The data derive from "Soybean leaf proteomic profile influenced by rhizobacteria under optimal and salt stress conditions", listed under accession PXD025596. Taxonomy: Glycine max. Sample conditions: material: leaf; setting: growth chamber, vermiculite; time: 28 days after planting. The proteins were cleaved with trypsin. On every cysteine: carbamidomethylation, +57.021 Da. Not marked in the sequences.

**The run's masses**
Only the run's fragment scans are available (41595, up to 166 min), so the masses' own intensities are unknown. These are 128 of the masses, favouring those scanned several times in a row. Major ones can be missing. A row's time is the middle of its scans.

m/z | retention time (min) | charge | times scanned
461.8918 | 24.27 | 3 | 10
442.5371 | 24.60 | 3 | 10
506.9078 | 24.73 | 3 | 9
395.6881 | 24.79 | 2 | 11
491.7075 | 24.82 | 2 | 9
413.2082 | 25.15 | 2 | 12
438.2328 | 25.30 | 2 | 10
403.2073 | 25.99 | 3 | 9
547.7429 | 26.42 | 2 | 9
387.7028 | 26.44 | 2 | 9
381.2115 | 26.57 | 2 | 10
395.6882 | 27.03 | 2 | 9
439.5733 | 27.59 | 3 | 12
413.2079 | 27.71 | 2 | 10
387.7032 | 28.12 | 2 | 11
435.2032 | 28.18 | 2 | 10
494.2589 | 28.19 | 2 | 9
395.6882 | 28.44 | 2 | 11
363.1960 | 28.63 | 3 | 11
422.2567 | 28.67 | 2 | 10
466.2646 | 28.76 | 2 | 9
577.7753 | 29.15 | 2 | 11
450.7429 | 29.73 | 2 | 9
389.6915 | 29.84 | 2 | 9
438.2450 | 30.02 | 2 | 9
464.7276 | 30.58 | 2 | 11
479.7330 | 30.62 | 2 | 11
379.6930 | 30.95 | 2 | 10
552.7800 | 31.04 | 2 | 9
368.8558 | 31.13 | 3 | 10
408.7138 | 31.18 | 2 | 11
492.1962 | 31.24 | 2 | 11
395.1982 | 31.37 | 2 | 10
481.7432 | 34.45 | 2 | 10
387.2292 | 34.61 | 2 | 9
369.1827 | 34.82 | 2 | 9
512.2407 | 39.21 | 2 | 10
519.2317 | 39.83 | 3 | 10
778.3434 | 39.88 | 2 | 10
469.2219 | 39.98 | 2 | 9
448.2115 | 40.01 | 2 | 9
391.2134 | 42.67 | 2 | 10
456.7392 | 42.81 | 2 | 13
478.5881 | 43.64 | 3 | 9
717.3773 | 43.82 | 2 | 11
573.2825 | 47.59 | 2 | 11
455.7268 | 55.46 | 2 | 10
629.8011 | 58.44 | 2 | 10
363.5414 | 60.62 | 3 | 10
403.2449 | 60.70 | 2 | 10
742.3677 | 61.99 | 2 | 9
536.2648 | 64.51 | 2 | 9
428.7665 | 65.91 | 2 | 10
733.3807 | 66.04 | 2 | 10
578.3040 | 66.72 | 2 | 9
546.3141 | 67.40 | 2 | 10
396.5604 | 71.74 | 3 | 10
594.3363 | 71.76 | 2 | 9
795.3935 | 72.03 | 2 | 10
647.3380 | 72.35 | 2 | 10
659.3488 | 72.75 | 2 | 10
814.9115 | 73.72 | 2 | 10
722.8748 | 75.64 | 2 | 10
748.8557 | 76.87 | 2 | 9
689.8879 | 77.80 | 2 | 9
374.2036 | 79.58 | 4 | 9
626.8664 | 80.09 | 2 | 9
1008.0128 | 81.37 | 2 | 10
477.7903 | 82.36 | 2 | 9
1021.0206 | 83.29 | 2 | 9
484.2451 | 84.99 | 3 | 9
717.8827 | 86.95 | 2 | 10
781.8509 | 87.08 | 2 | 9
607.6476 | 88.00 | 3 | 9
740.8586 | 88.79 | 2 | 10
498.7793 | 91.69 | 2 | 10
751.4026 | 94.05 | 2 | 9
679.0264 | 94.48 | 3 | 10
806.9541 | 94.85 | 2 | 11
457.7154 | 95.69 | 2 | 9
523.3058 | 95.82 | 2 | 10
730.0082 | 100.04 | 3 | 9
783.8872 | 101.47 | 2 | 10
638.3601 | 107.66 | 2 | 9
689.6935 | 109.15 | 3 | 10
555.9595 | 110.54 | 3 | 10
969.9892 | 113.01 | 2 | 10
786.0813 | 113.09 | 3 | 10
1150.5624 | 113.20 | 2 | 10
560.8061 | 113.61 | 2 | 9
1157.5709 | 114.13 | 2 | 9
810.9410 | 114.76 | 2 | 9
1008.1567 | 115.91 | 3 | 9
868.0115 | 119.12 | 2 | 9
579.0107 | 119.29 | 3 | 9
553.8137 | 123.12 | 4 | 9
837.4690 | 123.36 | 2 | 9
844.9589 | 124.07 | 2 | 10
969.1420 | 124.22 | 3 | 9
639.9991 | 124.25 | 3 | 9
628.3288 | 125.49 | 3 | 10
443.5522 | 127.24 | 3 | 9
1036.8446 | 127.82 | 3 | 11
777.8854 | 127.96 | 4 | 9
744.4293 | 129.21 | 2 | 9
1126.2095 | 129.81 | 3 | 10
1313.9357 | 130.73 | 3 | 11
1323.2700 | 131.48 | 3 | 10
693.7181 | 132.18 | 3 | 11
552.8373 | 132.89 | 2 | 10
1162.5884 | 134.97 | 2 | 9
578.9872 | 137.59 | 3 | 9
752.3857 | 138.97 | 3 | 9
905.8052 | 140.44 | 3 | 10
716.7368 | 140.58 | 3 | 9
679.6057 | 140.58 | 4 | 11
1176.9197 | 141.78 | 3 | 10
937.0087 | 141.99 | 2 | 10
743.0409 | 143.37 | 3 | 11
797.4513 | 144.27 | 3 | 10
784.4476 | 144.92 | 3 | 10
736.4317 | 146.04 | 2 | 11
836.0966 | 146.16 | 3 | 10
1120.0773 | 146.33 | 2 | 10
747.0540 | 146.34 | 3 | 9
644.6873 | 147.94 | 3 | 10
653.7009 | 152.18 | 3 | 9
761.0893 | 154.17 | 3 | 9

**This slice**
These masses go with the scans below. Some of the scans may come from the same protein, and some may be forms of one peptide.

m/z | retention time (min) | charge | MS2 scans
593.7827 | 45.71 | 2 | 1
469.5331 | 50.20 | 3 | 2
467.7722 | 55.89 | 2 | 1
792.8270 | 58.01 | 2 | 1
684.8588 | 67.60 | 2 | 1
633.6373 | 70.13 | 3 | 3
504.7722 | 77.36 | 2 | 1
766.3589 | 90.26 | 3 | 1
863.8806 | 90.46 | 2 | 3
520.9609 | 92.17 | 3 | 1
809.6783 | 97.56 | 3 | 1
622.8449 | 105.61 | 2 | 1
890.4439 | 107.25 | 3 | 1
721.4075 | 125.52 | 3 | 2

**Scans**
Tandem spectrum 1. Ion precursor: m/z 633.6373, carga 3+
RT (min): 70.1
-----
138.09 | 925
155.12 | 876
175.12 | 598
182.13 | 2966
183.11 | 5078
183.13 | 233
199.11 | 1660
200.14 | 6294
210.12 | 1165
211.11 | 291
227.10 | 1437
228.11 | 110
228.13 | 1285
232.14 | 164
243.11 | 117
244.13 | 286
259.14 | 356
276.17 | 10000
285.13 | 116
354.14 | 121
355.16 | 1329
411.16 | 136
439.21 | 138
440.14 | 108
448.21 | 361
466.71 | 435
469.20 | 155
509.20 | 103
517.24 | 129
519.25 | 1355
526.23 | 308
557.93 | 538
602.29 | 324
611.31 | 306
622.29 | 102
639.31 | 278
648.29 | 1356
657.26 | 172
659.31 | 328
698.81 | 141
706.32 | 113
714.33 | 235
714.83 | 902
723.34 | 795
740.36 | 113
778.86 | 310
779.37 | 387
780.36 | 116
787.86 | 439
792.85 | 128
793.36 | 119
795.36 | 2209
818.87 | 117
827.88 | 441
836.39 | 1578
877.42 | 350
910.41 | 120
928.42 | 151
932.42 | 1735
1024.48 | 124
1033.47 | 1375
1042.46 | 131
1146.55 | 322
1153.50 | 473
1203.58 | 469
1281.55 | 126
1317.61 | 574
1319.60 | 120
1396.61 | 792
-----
Labelled peaks: 175.12 y(1); 276.17 y(2); 448.21 y(4); 519.25 y(5); 648.29 y(6); 795.36 y(7); 932.42 y(8); 466.71 y(8)(2+); 1033.47 y(9); 517.24 y(9)(2+); 1146.55 y(10); 1203.58 y(11); 602.29 y(11)(2+); 1317.61 y(12); 659.31 y(12)(2+); 723.34 y(13)(2+); 787.86 y(14)(2+); 836.39 y(15)(2+); 557.93 y(15)(3+); 228.13 b(2); 259.14 y(2)-NH3; 714.33 y(13)-H2O(2+); 714.83 y(13)-NH3(2+); 778.86 y(14)-H2O(2+); 827.88 y(15)-NH3(2+); 877.42 y(16)-NH3(2+); 210.12 b(2)-H2O; 211.11 b(2)-NH3; 200.14 a(2); 199.11 int PE-CO; 227.10 int PE; 243.11 int QN; 285.13 int HF; 355.16 int PEQ; 469.20 int PEQN; 639.31 int PEQNGL
Leading candidate: QVPEQNGLTHFEAGDTR
Probability: 99%

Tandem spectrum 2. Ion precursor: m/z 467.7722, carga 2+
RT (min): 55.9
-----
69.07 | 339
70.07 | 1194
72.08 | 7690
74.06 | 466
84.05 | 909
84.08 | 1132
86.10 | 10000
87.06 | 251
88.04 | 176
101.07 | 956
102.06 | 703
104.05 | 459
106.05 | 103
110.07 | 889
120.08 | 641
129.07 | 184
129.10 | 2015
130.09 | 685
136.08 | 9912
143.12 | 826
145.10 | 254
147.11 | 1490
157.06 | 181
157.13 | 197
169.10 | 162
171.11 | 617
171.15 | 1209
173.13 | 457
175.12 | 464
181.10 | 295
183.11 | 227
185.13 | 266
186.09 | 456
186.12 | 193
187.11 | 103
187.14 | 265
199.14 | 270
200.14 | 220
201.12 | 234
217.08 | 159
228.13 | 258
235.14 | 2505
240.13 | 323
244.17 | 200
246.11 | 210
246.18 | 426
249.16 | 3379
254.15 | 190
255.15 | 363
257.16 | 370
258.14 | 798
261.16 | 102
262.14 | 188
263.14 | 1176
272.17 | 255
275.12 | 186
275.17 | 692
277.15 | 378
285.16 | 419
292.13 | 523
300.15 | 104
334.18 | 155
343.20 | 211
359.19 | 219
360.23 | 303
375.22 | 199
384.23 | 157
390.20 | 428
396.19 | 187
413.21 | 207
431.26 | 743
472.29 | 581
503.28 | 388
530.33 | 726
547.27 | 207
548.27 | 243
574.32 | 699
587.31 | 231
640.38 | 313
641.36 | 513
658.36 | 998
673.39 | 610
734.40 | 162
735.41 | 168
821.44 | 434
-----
Labelled peaks: 147.11 y(1); 246.18 y(2); 431.26 y(4); 530.33 y(5); 277.15 b(2); 129.10 y(1)-H2O; 130.09 y(1)-NH3; 343.20 y(3)-NH3; 641.36 y(6)-NH3; 249.16 a(2); 143.12 int VA-CO; 171.11 int VA; 186.09 int AN; 200.14 int QV-CO; 228.13 int QV; 285.16 int VAN; 292.13 int YQ; 384.23 int VANV; 413.21 int QVAN; 72.08 V immonium; 84.05 Q-NH3 immonium; 84.08 K-NH3 immonium; 86.10 L/I immonium; 87.06 N immonium; 101.07 Q immonium; 136.08 Y immonium
Leading candidate: IYQVANVK
Probability: 99%
Another precursor seems to contribute: VYVAIDQK [z=2] - 263.14 b(2); 275.17 y(2); 390.20 y(3); 503.28 y(4); 574.32 y(5); 673.39 y(6)

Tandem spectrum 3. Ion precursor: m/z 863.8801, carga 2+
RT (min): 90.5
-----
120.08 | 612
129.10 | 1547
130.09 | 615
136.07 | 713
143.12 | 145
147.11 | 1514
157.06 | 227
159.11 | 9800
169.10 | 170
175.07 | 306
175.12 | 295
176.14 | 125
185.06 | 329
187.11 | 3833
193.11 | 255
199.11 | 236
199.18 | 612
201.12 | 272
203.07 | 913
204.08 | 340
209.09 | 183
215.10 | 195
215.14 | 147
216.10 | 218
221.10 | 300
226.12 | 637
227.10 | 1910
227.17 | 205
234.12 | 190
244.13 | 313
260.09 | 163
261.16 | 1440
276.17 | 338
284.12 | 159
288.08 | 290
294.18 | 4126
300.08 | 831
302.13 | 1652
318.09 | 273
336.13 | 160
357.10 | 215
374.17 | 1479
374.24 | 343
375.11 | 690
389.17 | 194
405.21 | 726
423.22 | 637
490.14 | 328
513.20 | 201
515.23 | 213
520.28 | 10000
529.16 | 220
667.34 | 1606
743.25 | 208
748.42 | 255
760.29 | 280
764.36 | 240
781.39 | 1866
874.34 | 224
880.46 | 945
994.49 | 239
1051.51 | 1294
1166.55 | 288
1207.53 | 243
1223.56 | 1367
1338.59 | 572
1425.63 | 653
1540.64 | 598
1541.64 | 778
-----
Labelled peaks: 147.11 y(1); 294.18 y(2); 423.22 y(3); 520.28 y(4); 667.34 y(5); 781.39 y(6); 880.46 y(7); 994.49 y(8); 1051.51 y(9); 1166.55 y(10); 1223.56 y(11); 1338.59 y(12); 1425.63 y(13); 1540.64 y(14); 187.11 b(2); 302.13 b(3); 389.17 b(4); 129.10 y(1)-H2O; 130.09 y(1)-NH3; 276.17 y(2)-H2O; 405.21 y(3)-H2O; 764.36 y(6)-NH3; 169.10 b(2)-H2O; 284.12 b(3)-H2O; 159.11 a(2); 175.07 int DS-CO; 185.06 int DS-H2O; 199.11 int PE-CO; 203.07 int DS; 209.09 int PE-H2O; 215.10 int VD; 227.10 int PE; 260.09 int SDG; 288.08 int DGD; 300.08 int DSD-H2O; 318.09 int DSD; 374.17 int FPE; 375.11 int DSDG; 120.08 F immonium; 1541.64 y(14) iso1
Leading candidate: SVDSDGDGNVNFPEFK
Probability: 99%

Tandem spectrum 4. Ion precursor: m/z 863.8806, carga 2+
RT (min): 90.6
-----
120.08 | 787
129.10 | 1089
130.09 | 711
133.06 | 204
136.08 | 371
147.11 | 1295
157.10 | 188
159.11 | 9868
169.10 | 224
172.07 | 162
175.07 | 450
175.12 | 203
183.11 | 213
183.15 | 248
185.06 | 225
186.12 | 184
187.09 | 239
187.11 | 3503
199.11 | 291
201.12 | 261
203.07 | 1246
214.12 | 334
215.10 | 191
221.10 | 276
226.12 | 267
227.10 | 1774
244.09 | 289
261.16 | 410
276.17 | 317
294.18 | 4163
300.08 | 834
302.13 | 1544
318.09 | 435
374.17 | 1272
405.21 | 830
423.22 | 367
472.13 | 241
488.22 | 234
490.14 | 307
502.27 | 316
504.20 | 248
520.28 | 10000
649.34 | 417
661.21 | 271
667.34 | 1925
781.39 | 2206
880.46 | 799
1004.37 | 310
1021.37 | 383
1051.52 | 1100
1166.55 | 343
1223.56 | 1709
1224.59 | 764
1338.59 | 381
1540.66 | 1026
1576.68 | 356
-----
The same precursor as scan 3 and at about the same time. Recurring here: that scan's y(5), y(6), y(7), y(9), y(10), y(11), y(12) and y(14).
Labelled peaks: 147.11 y(1); 294.18 y(2); 423.22 y(3); 520.28 y(4); 667.34 y(5); 781.39 y(6); 880.46 y(7); 1051.52 y(9); 1166.55 y(10); 1223.56 y(11); 1338.59 y(12); 1540.66 y(14); 187.11 b(2); 302.13 b(3); 129.10 y(1)-H2O; 130.09 y(1)-NH3; 276.17 y(2)-H2O; 405.21 y(3)-H2O; 502.27 y(4)-H2O; 649.34 y(5)-H2O; 169.10 b(2)-H2O; 159.11 a(2); 172.07 int GN; 175.07 int DS-CO; 185.06 int DS-H2O; 186.12 int NV-CO; 199.11 int PE-CO; 203.07 int DS; 214.12 int NV; 215.10 int VD; 227.10 int PE; 300.08 int DSD-H2O; 318.09 int DSD; 374.17 int FPE; 120.08 F immonium
Leading candidate: SVDSDGDGNVNFPEFK
Probability: 99%

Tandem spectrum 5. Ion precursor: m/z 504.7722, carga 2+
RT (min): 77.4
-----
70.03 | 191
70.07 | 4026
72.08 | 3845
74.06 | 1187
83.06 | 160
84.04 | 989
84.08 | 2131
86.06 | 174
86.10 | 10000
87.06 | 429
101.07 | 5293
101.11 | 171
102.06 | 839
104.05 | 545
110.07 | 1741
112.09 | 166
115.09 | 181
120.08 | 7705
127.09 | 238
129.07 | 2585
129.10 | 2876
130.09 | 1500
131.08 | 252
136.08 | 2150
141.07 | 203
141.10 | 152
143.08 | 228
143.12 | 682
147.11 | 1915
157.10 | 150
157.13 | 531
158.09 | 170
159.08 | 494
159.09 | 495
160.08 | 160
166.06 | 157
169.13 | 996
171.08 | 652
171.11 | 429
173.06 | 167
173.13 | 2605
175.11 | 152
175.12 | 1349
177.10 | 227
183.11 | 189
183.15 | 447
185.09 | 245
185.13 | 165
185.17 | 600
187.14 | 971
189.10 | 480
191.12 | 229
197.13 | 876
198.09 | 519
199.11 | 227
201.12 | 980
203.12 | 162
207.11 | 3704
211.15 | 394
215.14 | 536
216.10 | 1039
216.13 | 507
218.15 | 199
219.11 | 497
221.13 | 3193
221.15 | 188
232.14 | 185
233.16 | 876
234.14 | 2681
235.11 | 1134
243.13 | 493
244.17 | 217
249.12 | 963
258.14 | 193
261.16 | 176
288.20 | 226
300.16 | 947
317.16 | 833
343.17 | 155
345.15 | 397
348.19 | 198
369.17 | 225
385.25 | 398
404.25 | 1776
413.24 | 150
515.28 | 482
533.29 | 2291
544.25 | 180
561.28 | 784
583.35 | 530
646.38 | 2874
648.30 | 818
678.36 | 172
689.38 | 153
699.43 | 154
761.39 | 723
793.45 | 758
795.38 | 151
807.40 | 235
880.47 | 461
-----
Labelled peaks: 147.11 y(1); 234.14 y(2); 404.25 y(4); 533.29 y(5); 646.38 y(6); 793.45 y(7); 129.07 b(2); 216.10 b(3); 129.10 y(1)-H2O; 130.09 y(1)-NH3; 216.13 y(2)-H2O; 515.28 y(5)-H2O; 258.14 y(5)-H2O(2+); 198.09 b(3)-H2O; 345.15 b(4)-H2O; 101.07 a(2); 131.08 int AS-CO; 141.07 int AS-H2O; 143.12 int GI-CO; 159.08 int AS; 171.11 int GI; 173.13 int IS-CO; 183.11 int IS-H2O; 201.12 int IS; 207.11 int SF-CO; 215.14 int IE-CO; 233.16 int FI-CO; 235.11 int SF; 243.13 int IE; 261.16 int FI; 300.16 int IEG; 348.19 int SFI; 413.24 int IEGI; 84.04 E-H2O immonium; 84.08 K-NH3 immonium; 86.10 L/I immonium; 101.11 K immonium; 102.06 E immonium; 120.08 F immonium
Leading candidate: GASFIEGISK
Probability: 99%

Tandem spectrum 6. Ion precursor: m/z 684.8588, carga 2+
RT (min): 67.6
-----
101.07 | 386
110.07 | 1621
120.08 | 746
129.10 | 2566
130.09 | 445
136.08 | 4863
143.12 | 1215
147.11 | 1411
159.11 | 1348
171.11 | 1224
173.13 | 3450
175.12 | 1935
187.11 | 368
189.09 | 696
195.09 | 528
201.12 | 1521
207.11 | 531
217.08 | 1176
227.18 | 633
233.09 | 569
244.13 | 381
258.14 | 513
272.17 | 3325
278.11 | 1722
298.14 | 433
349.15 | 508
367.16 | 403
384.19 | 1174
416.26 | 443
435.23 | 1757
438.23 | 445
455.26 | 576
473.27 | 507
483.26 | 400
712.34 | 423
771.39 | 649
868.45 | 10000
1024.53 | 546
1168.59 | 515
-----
Labelled peaks: 175.12 y(1); 416.26 y(3); 771.39 y(6); 868.45 y(7); 1024.53 y(9); 1168.59 y(11); 201.12 b(2); 258.14 b(3); 384.19 b(5)-H2O; 483.26 b(6)-H2O; 173.13 a(2); 143.12 int LG-CO; 171.11 int LG; 244.13 int SGV; 101.07 Q immonium
Leading candidate: SLGSGVPPEELQR
Probability: 99%

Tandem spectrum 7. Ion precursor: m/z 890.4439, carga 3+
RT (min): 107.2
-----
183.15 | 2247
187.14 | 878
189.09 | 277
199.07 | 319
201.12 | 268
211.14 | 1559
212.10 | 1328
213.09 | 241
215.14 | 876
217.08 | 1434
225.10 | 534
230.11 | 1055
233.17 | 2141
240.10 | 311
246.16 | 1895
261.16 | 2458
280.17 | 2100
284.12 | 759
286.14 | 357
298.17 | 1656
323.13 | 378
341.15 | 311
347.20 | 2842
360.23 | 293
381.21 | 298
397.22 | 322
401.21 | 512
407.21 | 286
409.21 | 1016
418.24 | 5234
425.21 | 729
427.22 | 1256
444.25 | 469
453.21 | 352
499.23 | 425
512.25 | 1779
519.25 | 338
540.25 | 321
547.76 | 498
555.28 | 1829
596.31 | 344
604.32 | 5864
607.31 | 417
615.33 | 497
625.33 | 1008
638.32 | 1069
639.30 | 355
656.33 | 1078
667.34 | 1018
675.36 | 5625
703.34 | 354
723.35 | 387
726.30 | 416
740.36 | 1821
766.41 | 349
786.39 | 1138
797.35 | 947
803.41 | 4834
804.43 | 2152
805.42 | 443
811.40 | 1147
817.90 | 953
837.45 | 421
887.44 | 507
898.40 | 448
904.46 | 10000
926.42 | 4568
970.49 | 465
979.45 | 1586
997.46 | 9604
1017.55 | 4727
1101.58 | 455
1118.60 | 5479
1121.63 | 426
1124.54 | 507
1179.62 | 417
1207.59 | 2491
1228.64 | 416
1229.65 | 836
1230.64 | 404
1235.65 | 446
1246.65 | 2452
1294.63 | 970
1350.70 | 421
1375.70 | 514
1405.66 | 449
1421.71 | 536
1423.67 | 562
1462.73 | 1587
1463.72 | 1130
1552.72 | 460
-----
Labelled peaks: 246.16 y(2); 347.20 y(3); 418.24 y(4); 604.32 y(5); 675.36 y(6); 803.41 y(7); 904.46 y(8); 1017.55 y(9); 1118.60 y(10); 1246.65 y(11); 1375.70 y(12); 1462.73 y(13); 201.12 b(2); 425.21 b(4); 512.25 b(5); 625.33 b(6); 740.36 b(7); 811.40 b(8); 926.42 b(9); 997.46 b(10); 499.23 b(10)(2+); 547.76 b(11)(2+); 1207.59 b(12); 1294.63 b(13); 1423.67 b(14); 401.21 y(4)-NH3; 786.39 y(7)-NH3; 887.44 y(8)-NH3; 1101.58 y(10)-NH3; 1228.64 y(11)-H2O; 723.35 y(13)-NH3(2+); 407.21 b(4)-H2O; 607.31 b(6)-H2O; 979.45 b(10)-H2O; 1405.66 b(14)-H2O; 703.34 b(14)-H2O(2+); 817.90 b(16)-H2O(2+); 397.22 a(4); 183.15 int PL-CO; 187.14 int TL-CO; 189.09 int TS; 199.07 int SE-H2O; 211.14 int PL; 212.10 int QT-H2O; 215.14 int TL; 217.08 int SE; 225.10 int SH; 230.11 int QT; 280.17 int PLS-H2O; 284.12 int DAP; 298.17 int PLS; 427.22 int PLSE; 444.25 int QTLT; 453.21 int HSLD; 555.28 int PLSEQ; 656.33 int PLSEQT
Leading candidate: VTSHSLDADAPLSEQTLTQAWATAR
Probability: 99%

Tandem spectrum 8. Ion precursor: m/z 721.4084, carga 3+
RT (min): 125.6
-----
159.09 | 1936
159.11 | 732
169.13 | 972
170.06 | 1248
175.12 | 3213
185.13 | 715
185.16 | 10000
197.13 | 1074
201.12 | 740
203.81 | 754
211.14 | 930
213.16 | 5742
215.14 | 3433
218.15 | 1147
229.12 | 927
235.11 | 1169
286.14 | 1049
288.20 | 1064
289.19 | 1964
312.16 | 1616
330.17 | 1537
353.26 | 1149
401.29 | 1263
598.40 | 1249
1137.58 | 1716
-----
Labelled peaks: 218.15 y(2); 289.19 y(3); 1137.58 y(11); 213.16 b(2); 201.12 y(2)-NH3; 185.16 a(2); 185.13 int LA; 197.13 int TL-H2O; 211.14 int PL; 215.14 int TL; 229.12 int LD; 312.16 int LDT-H2O; 330.17 int LDT
Leading candidate: LVLDTLASVLHSDAEPLVAAK
Probability: 90%

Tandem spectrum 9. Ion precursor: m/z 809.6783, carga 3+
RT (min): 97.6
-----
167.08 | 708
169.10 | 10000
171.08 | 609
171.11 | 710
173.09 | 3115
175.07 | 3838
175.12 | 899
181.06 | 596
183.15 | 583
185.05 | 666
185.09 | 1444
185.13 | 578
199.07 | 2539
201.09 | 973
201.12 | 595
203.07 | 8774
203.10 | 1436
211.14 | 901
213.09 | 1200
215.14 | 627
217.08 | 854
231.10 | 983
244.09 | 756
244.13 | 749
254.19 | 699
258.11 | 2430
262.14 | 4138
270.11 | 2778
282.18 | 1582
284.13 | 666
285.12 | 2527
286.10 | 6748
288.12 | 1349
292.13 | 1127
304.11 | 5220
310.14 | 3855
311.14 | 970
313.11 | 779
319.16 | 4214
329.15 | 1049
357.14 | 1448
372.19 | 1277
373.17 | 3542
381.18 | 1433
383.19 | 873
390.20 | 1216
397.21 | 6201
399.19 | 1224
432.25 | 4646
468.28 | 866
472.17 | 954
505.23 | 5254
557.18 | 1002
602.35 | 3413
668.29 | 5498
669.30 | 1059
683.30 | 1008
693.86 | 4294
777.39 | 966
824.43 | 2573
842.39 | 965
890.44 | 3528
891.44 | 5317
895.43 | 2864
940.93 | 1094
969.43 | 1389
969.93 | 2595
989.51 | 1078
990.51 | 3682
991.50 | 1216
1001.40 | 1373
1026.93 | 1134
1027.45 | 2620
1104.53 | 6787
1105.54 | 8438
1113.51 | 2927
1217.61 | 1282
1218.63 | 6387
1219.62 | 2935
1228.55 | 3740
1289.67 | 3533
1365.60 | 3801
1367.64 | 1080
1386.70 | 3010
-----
Labelled peaks: 262.14 y(2); 390.20 y(3); 505.23 y(4); 668.29 y(5); 895.43 y(7); 1113.51 y(9); 1228.55 y(10); 1365.60 y(11); 683.30 y(11)(2+); 940.93 y(16)(2+); 969.43 y(17)(2+); 1026.93 y(18)(2+); 203.07 b(2); 304.11 b(3); 244.13 y(2)-H2O; 372.19 y(3)-H2O; 373.17 y(3)-NH3; 185.05 b(2)-H2O; 286.10 b(3)-H2O; 357.14 b(4)-H2O; 472.17 b(5)-H2O; 175.07 a(2); 244.09 int ADG; 270.11 int DTA-H2O; 288.12 int DTA; 969.93 y(17)(2+) iso1
Leading candidate: SDTADGGDTELHDAFNLYDQDK
Probability: 99%
Another precursor seems to contribute: ETPAIDVCQGLLGDK [z=2] - 231.10 b(2); 319.16 y(3); 399.19 b(4); 432.25 y(4); 602.35 y(6); 890.44 y(8); 989.51 y(9); 1104.53 y(10); 1217.61 y(11)

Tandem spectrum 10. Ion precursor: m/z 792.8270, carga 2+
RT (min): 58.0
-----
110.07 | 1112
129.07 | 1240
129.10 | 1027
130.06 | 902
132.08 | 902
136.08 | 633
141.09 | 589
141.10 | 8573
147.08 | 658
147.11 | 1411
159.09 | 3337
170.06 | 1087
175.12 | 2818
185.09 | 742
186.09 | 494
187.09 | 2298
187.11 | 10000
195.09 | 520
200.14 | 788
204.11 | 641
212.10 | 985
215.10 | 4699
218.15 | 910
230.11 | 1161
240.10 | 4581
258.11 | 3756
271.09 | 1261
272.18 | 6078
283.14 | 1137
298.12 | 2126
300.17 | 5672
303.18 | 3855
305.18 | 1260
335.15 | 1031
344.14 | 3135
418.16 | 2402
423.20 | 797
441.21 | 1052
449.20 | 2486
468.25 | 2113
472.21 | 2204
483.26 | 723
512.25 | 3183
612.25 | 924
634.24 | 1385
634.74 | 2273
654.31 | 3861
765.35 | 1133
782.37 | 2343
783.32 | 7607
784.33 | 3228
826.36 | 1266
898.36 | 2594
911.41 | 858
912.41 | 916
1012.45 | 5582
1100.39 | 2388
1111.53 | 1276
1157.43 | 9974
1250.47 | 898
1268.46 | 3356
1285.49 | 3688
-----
Labelled peaks: 175.12 y(1); 335.15 y(2); 449.20 y(3); 612.25 y(4); 783.32 y(6); 898.36 y(7); 1100.39 y(9); 1157.43 y(10); 1285.49 y(11); 300.17 b(2); 1268.46 y(11)-NH3; 634.24 y(11)-H2O(2+); 634.74 y(11)-NH3(2+); 784.33 b(7)-H2O; 272.18 a(2); 136.08 Y immonium; 159.09 W immonium
Leading candidate: LWQGSDDGNYNCR
Probability: 99%
Another precursor seems to contribute: DVEQVTEQGEYSAK [z=2] - 147.11 y(1); 215.10 b(2); 218.15 y(2); 305.18 y(3); 344.14 b(3); 468.25 y(4); 472.21 b(4); 654.31 y(6); 782.37 y(7); 911.41 y(8); 1012.45 y(9); 1111.53 y(10)

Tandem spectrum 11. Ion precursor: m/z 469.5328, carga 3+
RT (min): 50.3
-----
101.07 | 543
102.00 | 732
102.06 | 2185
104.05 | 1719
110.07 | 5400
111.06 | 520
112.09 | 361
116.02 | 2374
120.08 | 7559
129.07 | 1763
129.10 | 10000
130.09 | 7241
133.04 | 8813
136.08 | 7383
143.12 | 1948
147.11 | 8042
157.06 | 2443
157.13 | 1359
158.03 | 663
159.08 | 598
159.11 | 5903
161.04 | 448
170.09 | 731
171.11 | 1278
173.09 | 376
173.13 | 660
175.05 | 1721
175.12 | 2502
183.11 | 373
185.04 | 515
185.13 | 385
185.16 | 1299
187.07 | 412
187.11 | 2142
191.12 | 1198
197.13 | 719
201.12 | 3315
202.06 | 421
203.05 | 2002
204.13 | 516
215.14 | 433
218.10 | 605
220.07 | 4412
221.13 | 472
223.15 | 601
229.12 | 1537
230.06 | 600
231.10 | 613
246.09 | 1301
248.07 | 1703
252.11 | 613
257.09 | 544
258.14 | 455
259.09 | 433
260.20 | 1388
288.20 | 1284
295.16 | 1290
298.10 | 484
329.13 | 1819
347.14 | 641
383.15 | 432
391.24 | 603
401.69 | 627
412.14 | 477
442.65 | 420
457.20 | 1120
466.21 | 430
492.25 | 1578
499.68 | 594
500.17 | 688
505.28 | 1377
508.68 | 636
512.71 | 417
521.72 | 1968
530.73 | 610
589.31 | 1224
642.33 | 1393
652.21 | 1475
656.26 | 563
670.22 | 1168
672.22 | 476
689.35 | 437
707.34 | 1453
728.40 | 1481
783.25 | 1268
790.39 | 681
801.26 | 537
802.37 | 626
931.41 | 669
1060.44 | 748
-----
Labelled peaks: 147.11 y(1); 260.20 y(2); 391.24 y(3); 505.28 y(4); 642.33 y(5); 802.37 y(6); 401.69 y(6)(2+); 931.41 y(7); 466.21 y(7)(2+); 1060.44 y(8); 530.73 y(8)(2+); 248.07 b(2); 347.14 b(3); 508.68 b(8)(2+); 129.10 y(1)-H2O; 130.09 y(1)-NH3; 457.20 y(7)-H2O(2+); 521.72 y(8)-H2O(2+); 230.06 b(2)-H2O; 329.13 b(3)-H2O; 442.65 b(7)-H2O(2+); 499.68 b(8)-H2O(2+); 500.17 b(8)-NH3(2+); 133.04 a(1); 220.07 a(2); 383.15 int HNM; 412.14 int CHN; 102.06 E immonium; 104.05 M immonium; 110.07 H immonium
Leading candidate: CSVEECHNMIK
Probability: 99%

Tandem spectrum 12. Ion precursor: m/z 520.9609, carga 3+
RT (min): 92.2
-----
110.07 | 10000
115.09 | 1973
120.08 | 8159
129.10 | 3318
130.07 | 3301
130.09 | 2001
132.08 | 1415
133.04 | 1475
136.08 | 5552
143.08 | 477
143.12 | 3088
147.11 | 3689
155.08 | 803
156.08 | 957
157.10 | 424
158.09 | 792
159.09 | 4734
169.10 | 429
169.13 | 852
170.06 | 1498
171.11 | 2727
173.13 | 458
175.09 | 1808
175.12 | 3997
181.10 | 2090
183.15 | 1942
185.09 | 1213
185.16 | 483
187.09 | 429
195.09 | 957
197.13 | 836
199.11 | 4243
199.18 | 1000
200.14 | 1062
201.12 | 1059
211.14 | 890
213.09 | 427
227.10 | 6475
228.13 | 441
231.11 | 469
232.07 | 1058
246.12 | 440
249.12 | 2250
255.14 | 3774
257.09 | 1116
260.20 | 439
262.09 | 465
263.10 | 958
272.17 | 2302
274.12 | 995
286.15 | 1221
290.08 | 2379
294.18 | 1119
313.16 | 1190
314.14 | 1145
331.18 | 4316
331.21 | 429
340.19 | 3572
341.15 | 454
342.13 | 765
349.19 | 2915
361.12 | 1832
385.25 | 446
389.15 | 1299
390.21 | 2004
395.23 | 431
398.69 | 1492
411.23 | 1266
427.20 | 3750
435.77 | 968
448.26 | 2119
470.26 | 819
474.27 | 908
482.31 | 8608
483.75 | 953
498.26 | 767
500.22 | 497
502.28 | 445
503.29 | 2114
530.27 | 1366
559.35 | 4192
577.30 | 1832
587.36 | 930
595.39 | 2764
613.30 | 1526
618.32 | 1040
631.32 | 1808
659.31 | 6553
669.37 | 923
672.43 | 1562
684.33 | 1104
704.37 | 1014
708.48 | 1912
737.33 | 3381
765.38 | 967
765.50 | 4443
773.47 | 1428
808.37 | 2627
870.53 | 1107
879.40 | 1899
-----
Labelled peaks: 175.12 y(1); 272.17 y(2); 385.25 y(3); 482.31 y(4); 595.39 y(5); 708.48 y(6); 765.50 y(7); 286.15 b(2); 530.27 b(4); 659.31 b(5); 398.69 b(6)(2+); 427.20 b(7)(2+); 483.75 b(8)(2+); 158.09 y(1)-NH3; 255.14 y(2)-NH3; 631.32 a(5); 110.07 H immonium; 120.08 F immonium
Leading candidate: REPFEHGLLPIPR
Probability: 99%
Another precursor seems to contribute: EFFDLGTGR [z=2] - 390.21 y(4); 503.29 y(5); 618.32 y(6); 765.38 y(7)

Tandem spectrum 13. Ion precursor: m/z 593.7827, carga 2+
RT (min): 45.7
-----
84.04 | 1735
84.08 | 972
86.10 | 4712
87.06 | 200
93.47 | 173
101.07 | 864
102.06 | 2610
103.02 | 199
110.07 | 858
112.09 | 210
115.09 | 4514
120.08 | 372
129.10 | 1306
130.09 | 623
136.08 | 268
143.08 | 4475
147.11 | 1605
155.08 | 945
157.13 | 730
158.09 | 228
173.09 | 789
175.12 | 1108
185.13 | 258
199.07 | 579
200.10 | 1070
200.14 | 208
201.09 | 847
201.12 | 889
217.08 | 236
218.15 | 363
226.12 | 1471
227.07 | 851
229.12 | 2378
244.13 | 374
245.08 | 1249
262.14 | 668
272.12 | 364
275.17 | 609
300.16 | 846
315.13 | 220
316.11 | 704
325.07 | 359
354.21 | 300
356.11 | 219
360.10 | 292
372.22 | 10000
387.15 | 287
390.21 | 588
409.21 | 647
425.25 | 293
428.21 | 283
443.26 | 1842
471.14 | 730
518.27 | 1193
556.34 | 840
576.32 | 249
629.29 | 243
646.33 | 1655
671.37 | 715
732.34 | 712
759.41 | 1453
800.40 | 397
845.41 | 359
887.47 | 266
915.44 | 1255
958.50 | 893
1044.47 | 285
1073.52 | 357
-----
Labelled peaks: 147.11 y(1); 218.15 y(2); 275.17 y(3); 372.22 y(4); 443.26 y(5); 556.34 y(6); 671.37 y(7); 915.44 y(9); 1044.47 y(10); 143.08 b(2); 272.12 b(3); 387.15 b(4); 129.10 y(1)-H2O; 130.09 y(1)-NH3; 200.14 y(2)-H2O; 201.12 y(2)-NH3; 354.21 y(4)-H2O; 115.09 a(2); 244.13 a(3); 155.08 int PG; 157.13 int LA-CO; 173.09 int AE-CO; 185.13 int LA; 201.09 int AE; 217.08 int ED-CO; 226.12 int APG; 227.07 int ED-H2O; 245.08 int ED; 316.11 int AED; 360.10 int DED; 84.04 E-H2O immonium; 84.08 K-NH3 immonium; 86.10 L/I immonium; 102.06 E immonium
Leading candidate: AAEDEDLAPGAK
Probability: 99%
Another precursor seems to contribute: IDAQLQQSQR [z=2] - 175.12 y(1); 229.12 b(2); 300.16 b(3); 390.21 y(3); 428.21 b(4); 518.27 y(4); 646.33 y(5); 759.41 y(6); 887.47 y(7)

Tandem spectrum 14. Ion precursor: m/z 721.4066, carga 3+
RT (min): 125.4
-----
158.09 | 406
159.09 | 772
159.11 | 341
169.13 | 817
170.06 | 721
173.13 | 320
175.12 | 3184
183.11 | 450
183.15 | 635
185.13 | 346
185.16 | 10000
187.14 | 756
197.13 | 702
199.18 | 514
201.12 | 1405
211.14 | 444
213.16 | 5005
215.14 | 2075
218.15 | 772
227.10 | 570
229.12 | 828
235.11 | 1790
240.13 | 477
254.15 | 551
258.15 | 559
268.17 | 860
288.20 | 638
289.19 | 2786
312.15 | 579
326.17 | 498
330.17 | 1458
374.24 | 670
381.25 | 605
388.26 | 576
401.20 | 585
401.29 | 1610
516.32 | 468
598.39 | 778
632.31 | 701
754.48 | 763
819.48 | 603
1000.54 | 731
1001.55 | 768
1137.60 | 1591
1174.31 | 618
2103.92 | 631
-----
Same precursor as scan 8 and at about the same time. The peaks in common include scan 8's b(2), y(2), y(3) and y(11).
Labelled peaks: 218.15 y(2); 289.19 y(3); 388.26 y(4); 598.39 y(6); 1000.54 y(10); 1137.60 y(11); 213.16 b(2); 201.12 y(2)-NH3; 185.16 a(2); 183.15 int PL-CO; 185.13 int LA; 187.14 int TL-CO; 197.13 int TL-H2O; 211.14 int PL; 215.14 int TL; 227.10 int EP; 229.12 int LD; 240.13 int ASV-H2O; 258.15 int ASV; 312.15 int LDT-H2O; 330.17 int LDT; 381.25 int PLVA; 401.20 int DTLA
Leading candidate: LVLDTLASVLHSDAEPLVAAK
Probability: 90%

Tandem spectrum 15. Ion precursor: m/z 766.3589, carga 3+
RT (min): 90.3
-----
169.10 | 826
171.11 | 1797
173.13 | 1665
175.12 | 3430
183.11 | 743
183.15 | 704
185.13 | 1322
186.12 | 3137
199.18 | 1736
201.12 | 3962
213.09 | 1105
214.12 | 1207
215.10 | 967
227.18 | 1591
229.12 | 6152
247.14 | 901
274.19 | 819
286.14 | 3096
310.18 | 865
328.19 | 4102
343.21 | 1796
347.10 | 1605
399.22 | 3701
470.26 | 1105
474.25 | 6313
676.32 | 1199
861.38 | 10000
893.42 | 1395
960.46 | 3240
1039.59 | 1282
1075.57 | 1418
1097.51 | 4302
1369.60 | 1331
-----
Labelled peaks: 175.12 y(1); 343.21 y(3); 474.25 y(4); 676.32 y(6); 861.38 y(8); 960.46 y(9); 1097.51 y(10); 229.12 b(2); 328.19 b(3); 399.22 b(4); 286.14 y(5)-H2O(2+); 310.18 b(3)-H2O; 201.12 a(2); 169.10 int PA; 171.11 int VA; 185.13 int AL; 215.10 int DV; 347.10 int ACD
Leading candidate: IDVALACDADGVHVGQSDMPAR
Probability: 90%

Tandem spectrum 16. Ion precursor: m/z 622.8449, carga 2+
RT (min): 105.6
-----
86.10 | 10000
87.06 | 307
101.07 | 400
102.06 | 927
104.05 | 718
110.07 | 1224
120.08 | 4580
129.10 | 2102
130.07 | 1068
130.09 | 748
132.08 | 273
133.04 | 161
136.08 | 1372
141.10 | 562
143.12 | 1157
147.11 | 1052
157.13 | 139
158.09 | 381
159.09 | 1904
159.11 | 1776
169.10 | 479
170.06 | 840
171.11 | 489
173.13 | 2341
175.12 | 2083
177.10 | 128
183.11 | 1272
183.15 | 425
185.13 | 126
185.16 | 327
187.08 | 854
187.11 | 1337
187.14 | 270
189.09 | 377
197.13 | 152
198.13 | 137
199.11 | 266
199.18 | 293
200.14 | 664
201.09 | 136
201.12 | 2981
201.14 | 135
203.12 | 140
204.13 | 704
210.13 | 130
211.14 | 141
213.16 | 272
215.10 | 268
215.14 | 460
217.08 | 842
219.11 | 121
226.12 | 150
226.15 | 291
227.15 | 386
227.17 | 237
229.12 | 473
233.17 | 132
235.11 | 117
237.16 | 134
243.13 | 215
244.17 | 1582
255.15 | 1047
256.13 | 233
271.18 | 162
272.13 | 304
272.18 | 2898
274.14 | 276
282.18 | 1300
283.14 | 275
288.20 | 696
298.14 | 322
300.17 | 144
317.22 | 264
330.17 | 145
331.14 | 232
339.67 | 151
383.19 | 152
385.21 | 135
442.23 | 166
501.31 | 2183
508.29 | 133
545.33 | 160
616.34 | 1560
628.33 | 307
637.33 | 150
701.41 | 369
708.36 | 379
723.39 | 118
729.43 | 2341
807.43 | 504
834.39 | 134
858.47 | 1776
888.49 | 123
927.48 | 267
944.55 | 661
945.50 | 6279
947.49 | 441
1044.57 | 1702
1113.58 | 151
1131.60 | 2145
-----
Labelled peaks: 175.12 y(1); 288.20 y(2); 501.31 y(4); 616.34 y(5); 729.43 y(6); 858.47 y(7); 945.50 y(8); 1044.57 y(9); 1131.60 y(10); 201.12 b(2); 158.09 y(1)-NH3; 271.18 y(2)-NH3; 1113.58 y(10)-H2O; 183.11 b(2)-H2O; 282.18 b(3)-H2O; 173.13 a(2); 159.11 int SV-CO; 169.10 int SV-H2O; 185.16 int VL-CO; 187.11 int SV; 189.09 int SE-CO; 213.16 int VL; 215.14 int EL-CO; 217.08 int SE; 229.12 int LD; 243.13 int EL; 256.13 int SVS-H2O; 274.14 int SVS; 330.17 int SEL; 442.23 int LDNV; 86.10 L/I immonium; 87.06 N immonium; 102.06 E immonium
Leading candidate: ISVSELDNVLR
Probability: 99%

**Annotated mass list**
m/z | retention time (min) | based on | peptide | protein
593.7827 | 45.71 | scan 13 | AAEDEDLAPGAK | Pre-mRNA-processing factor 19 (I1NEN5)
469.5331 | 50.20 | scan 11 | CSVEECHNMIK | EF-hand domain-containing protein (A0A0R4J3Q2)
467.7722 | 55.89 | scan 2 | IYQVANVK | Pre-mRNA-processing factor 19 (I1NEN5)
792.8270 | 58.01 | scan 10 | LWQGSDDGNYNCR | Pre-mRNA-processing factor 19 (I1NEN5)
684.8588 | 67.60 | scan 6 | SLGSGVPPEELQR | EF-hand domain-containing protein (A0A0R4J3Q2)
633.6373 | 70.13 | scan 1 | QVPEQNGLTHFEAGDTR | Photosystem I reaction center subunit V, chloroplastic (C6SVU4)
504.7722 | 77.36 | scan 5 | GASFIEGISK | a variant or close relative of TBCC domain-containing protein 1 (I1JNI4)
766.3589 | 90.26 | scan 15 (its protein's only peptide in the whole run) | IDVALACDADGVHVGQSDMPAR | Uncharacterized protein (I1KUN6) (rests on one peptide)
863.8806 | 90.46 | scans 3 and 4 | SVDSDGDGNVNFPEFK | EF-hand domain-containing protein (A0A0R4J3Q2)
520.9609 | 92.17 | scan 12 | REPFEHGLLPIPR | TBCC domain-containing protein 1 (I1JNI4)
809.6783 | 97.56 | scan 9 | SDTADGGDTELHDAFNLYDQDK | EF-hand domain-containing protein (A0A0R4J3Q2)
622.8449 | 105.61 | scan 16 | ISVSELDNVLR | EF-hand domain-containing protein (A0A0R4J3Q2)
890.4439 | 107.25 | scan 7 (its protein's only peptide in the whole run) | VTSHSLDADAPLSEQTLTQAWATAR | copz1 (rests on one peptide)
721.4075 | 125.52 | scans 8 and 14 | LVLDTLASVLHSDAEPLVAAK | TBCC domain-containing protein 1 (I1JNI4)

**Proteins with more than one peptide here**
- Scans 2, 10 and 13: 3 peptides of Pre-mRNA-processing factor 19 (LOC100527039, I1NEN5). These scans cover residues 157-168, 292-304 and 465-472 of its 525 residues.
- Scans 3, 4, 6, 9, 11 and 16: 5 peptides of EF-hand domain-containing protein (LOC100783572, A0A0R4J3Q2). These scans cover residues 48-71, 95-116 and 136-162 of its 180 residues.
- Scans 5, 8, 12 and 14: 3 peptides of TBCC domain-containing protein 1 (LOC100819271, I1JNI4) or of its close relatives.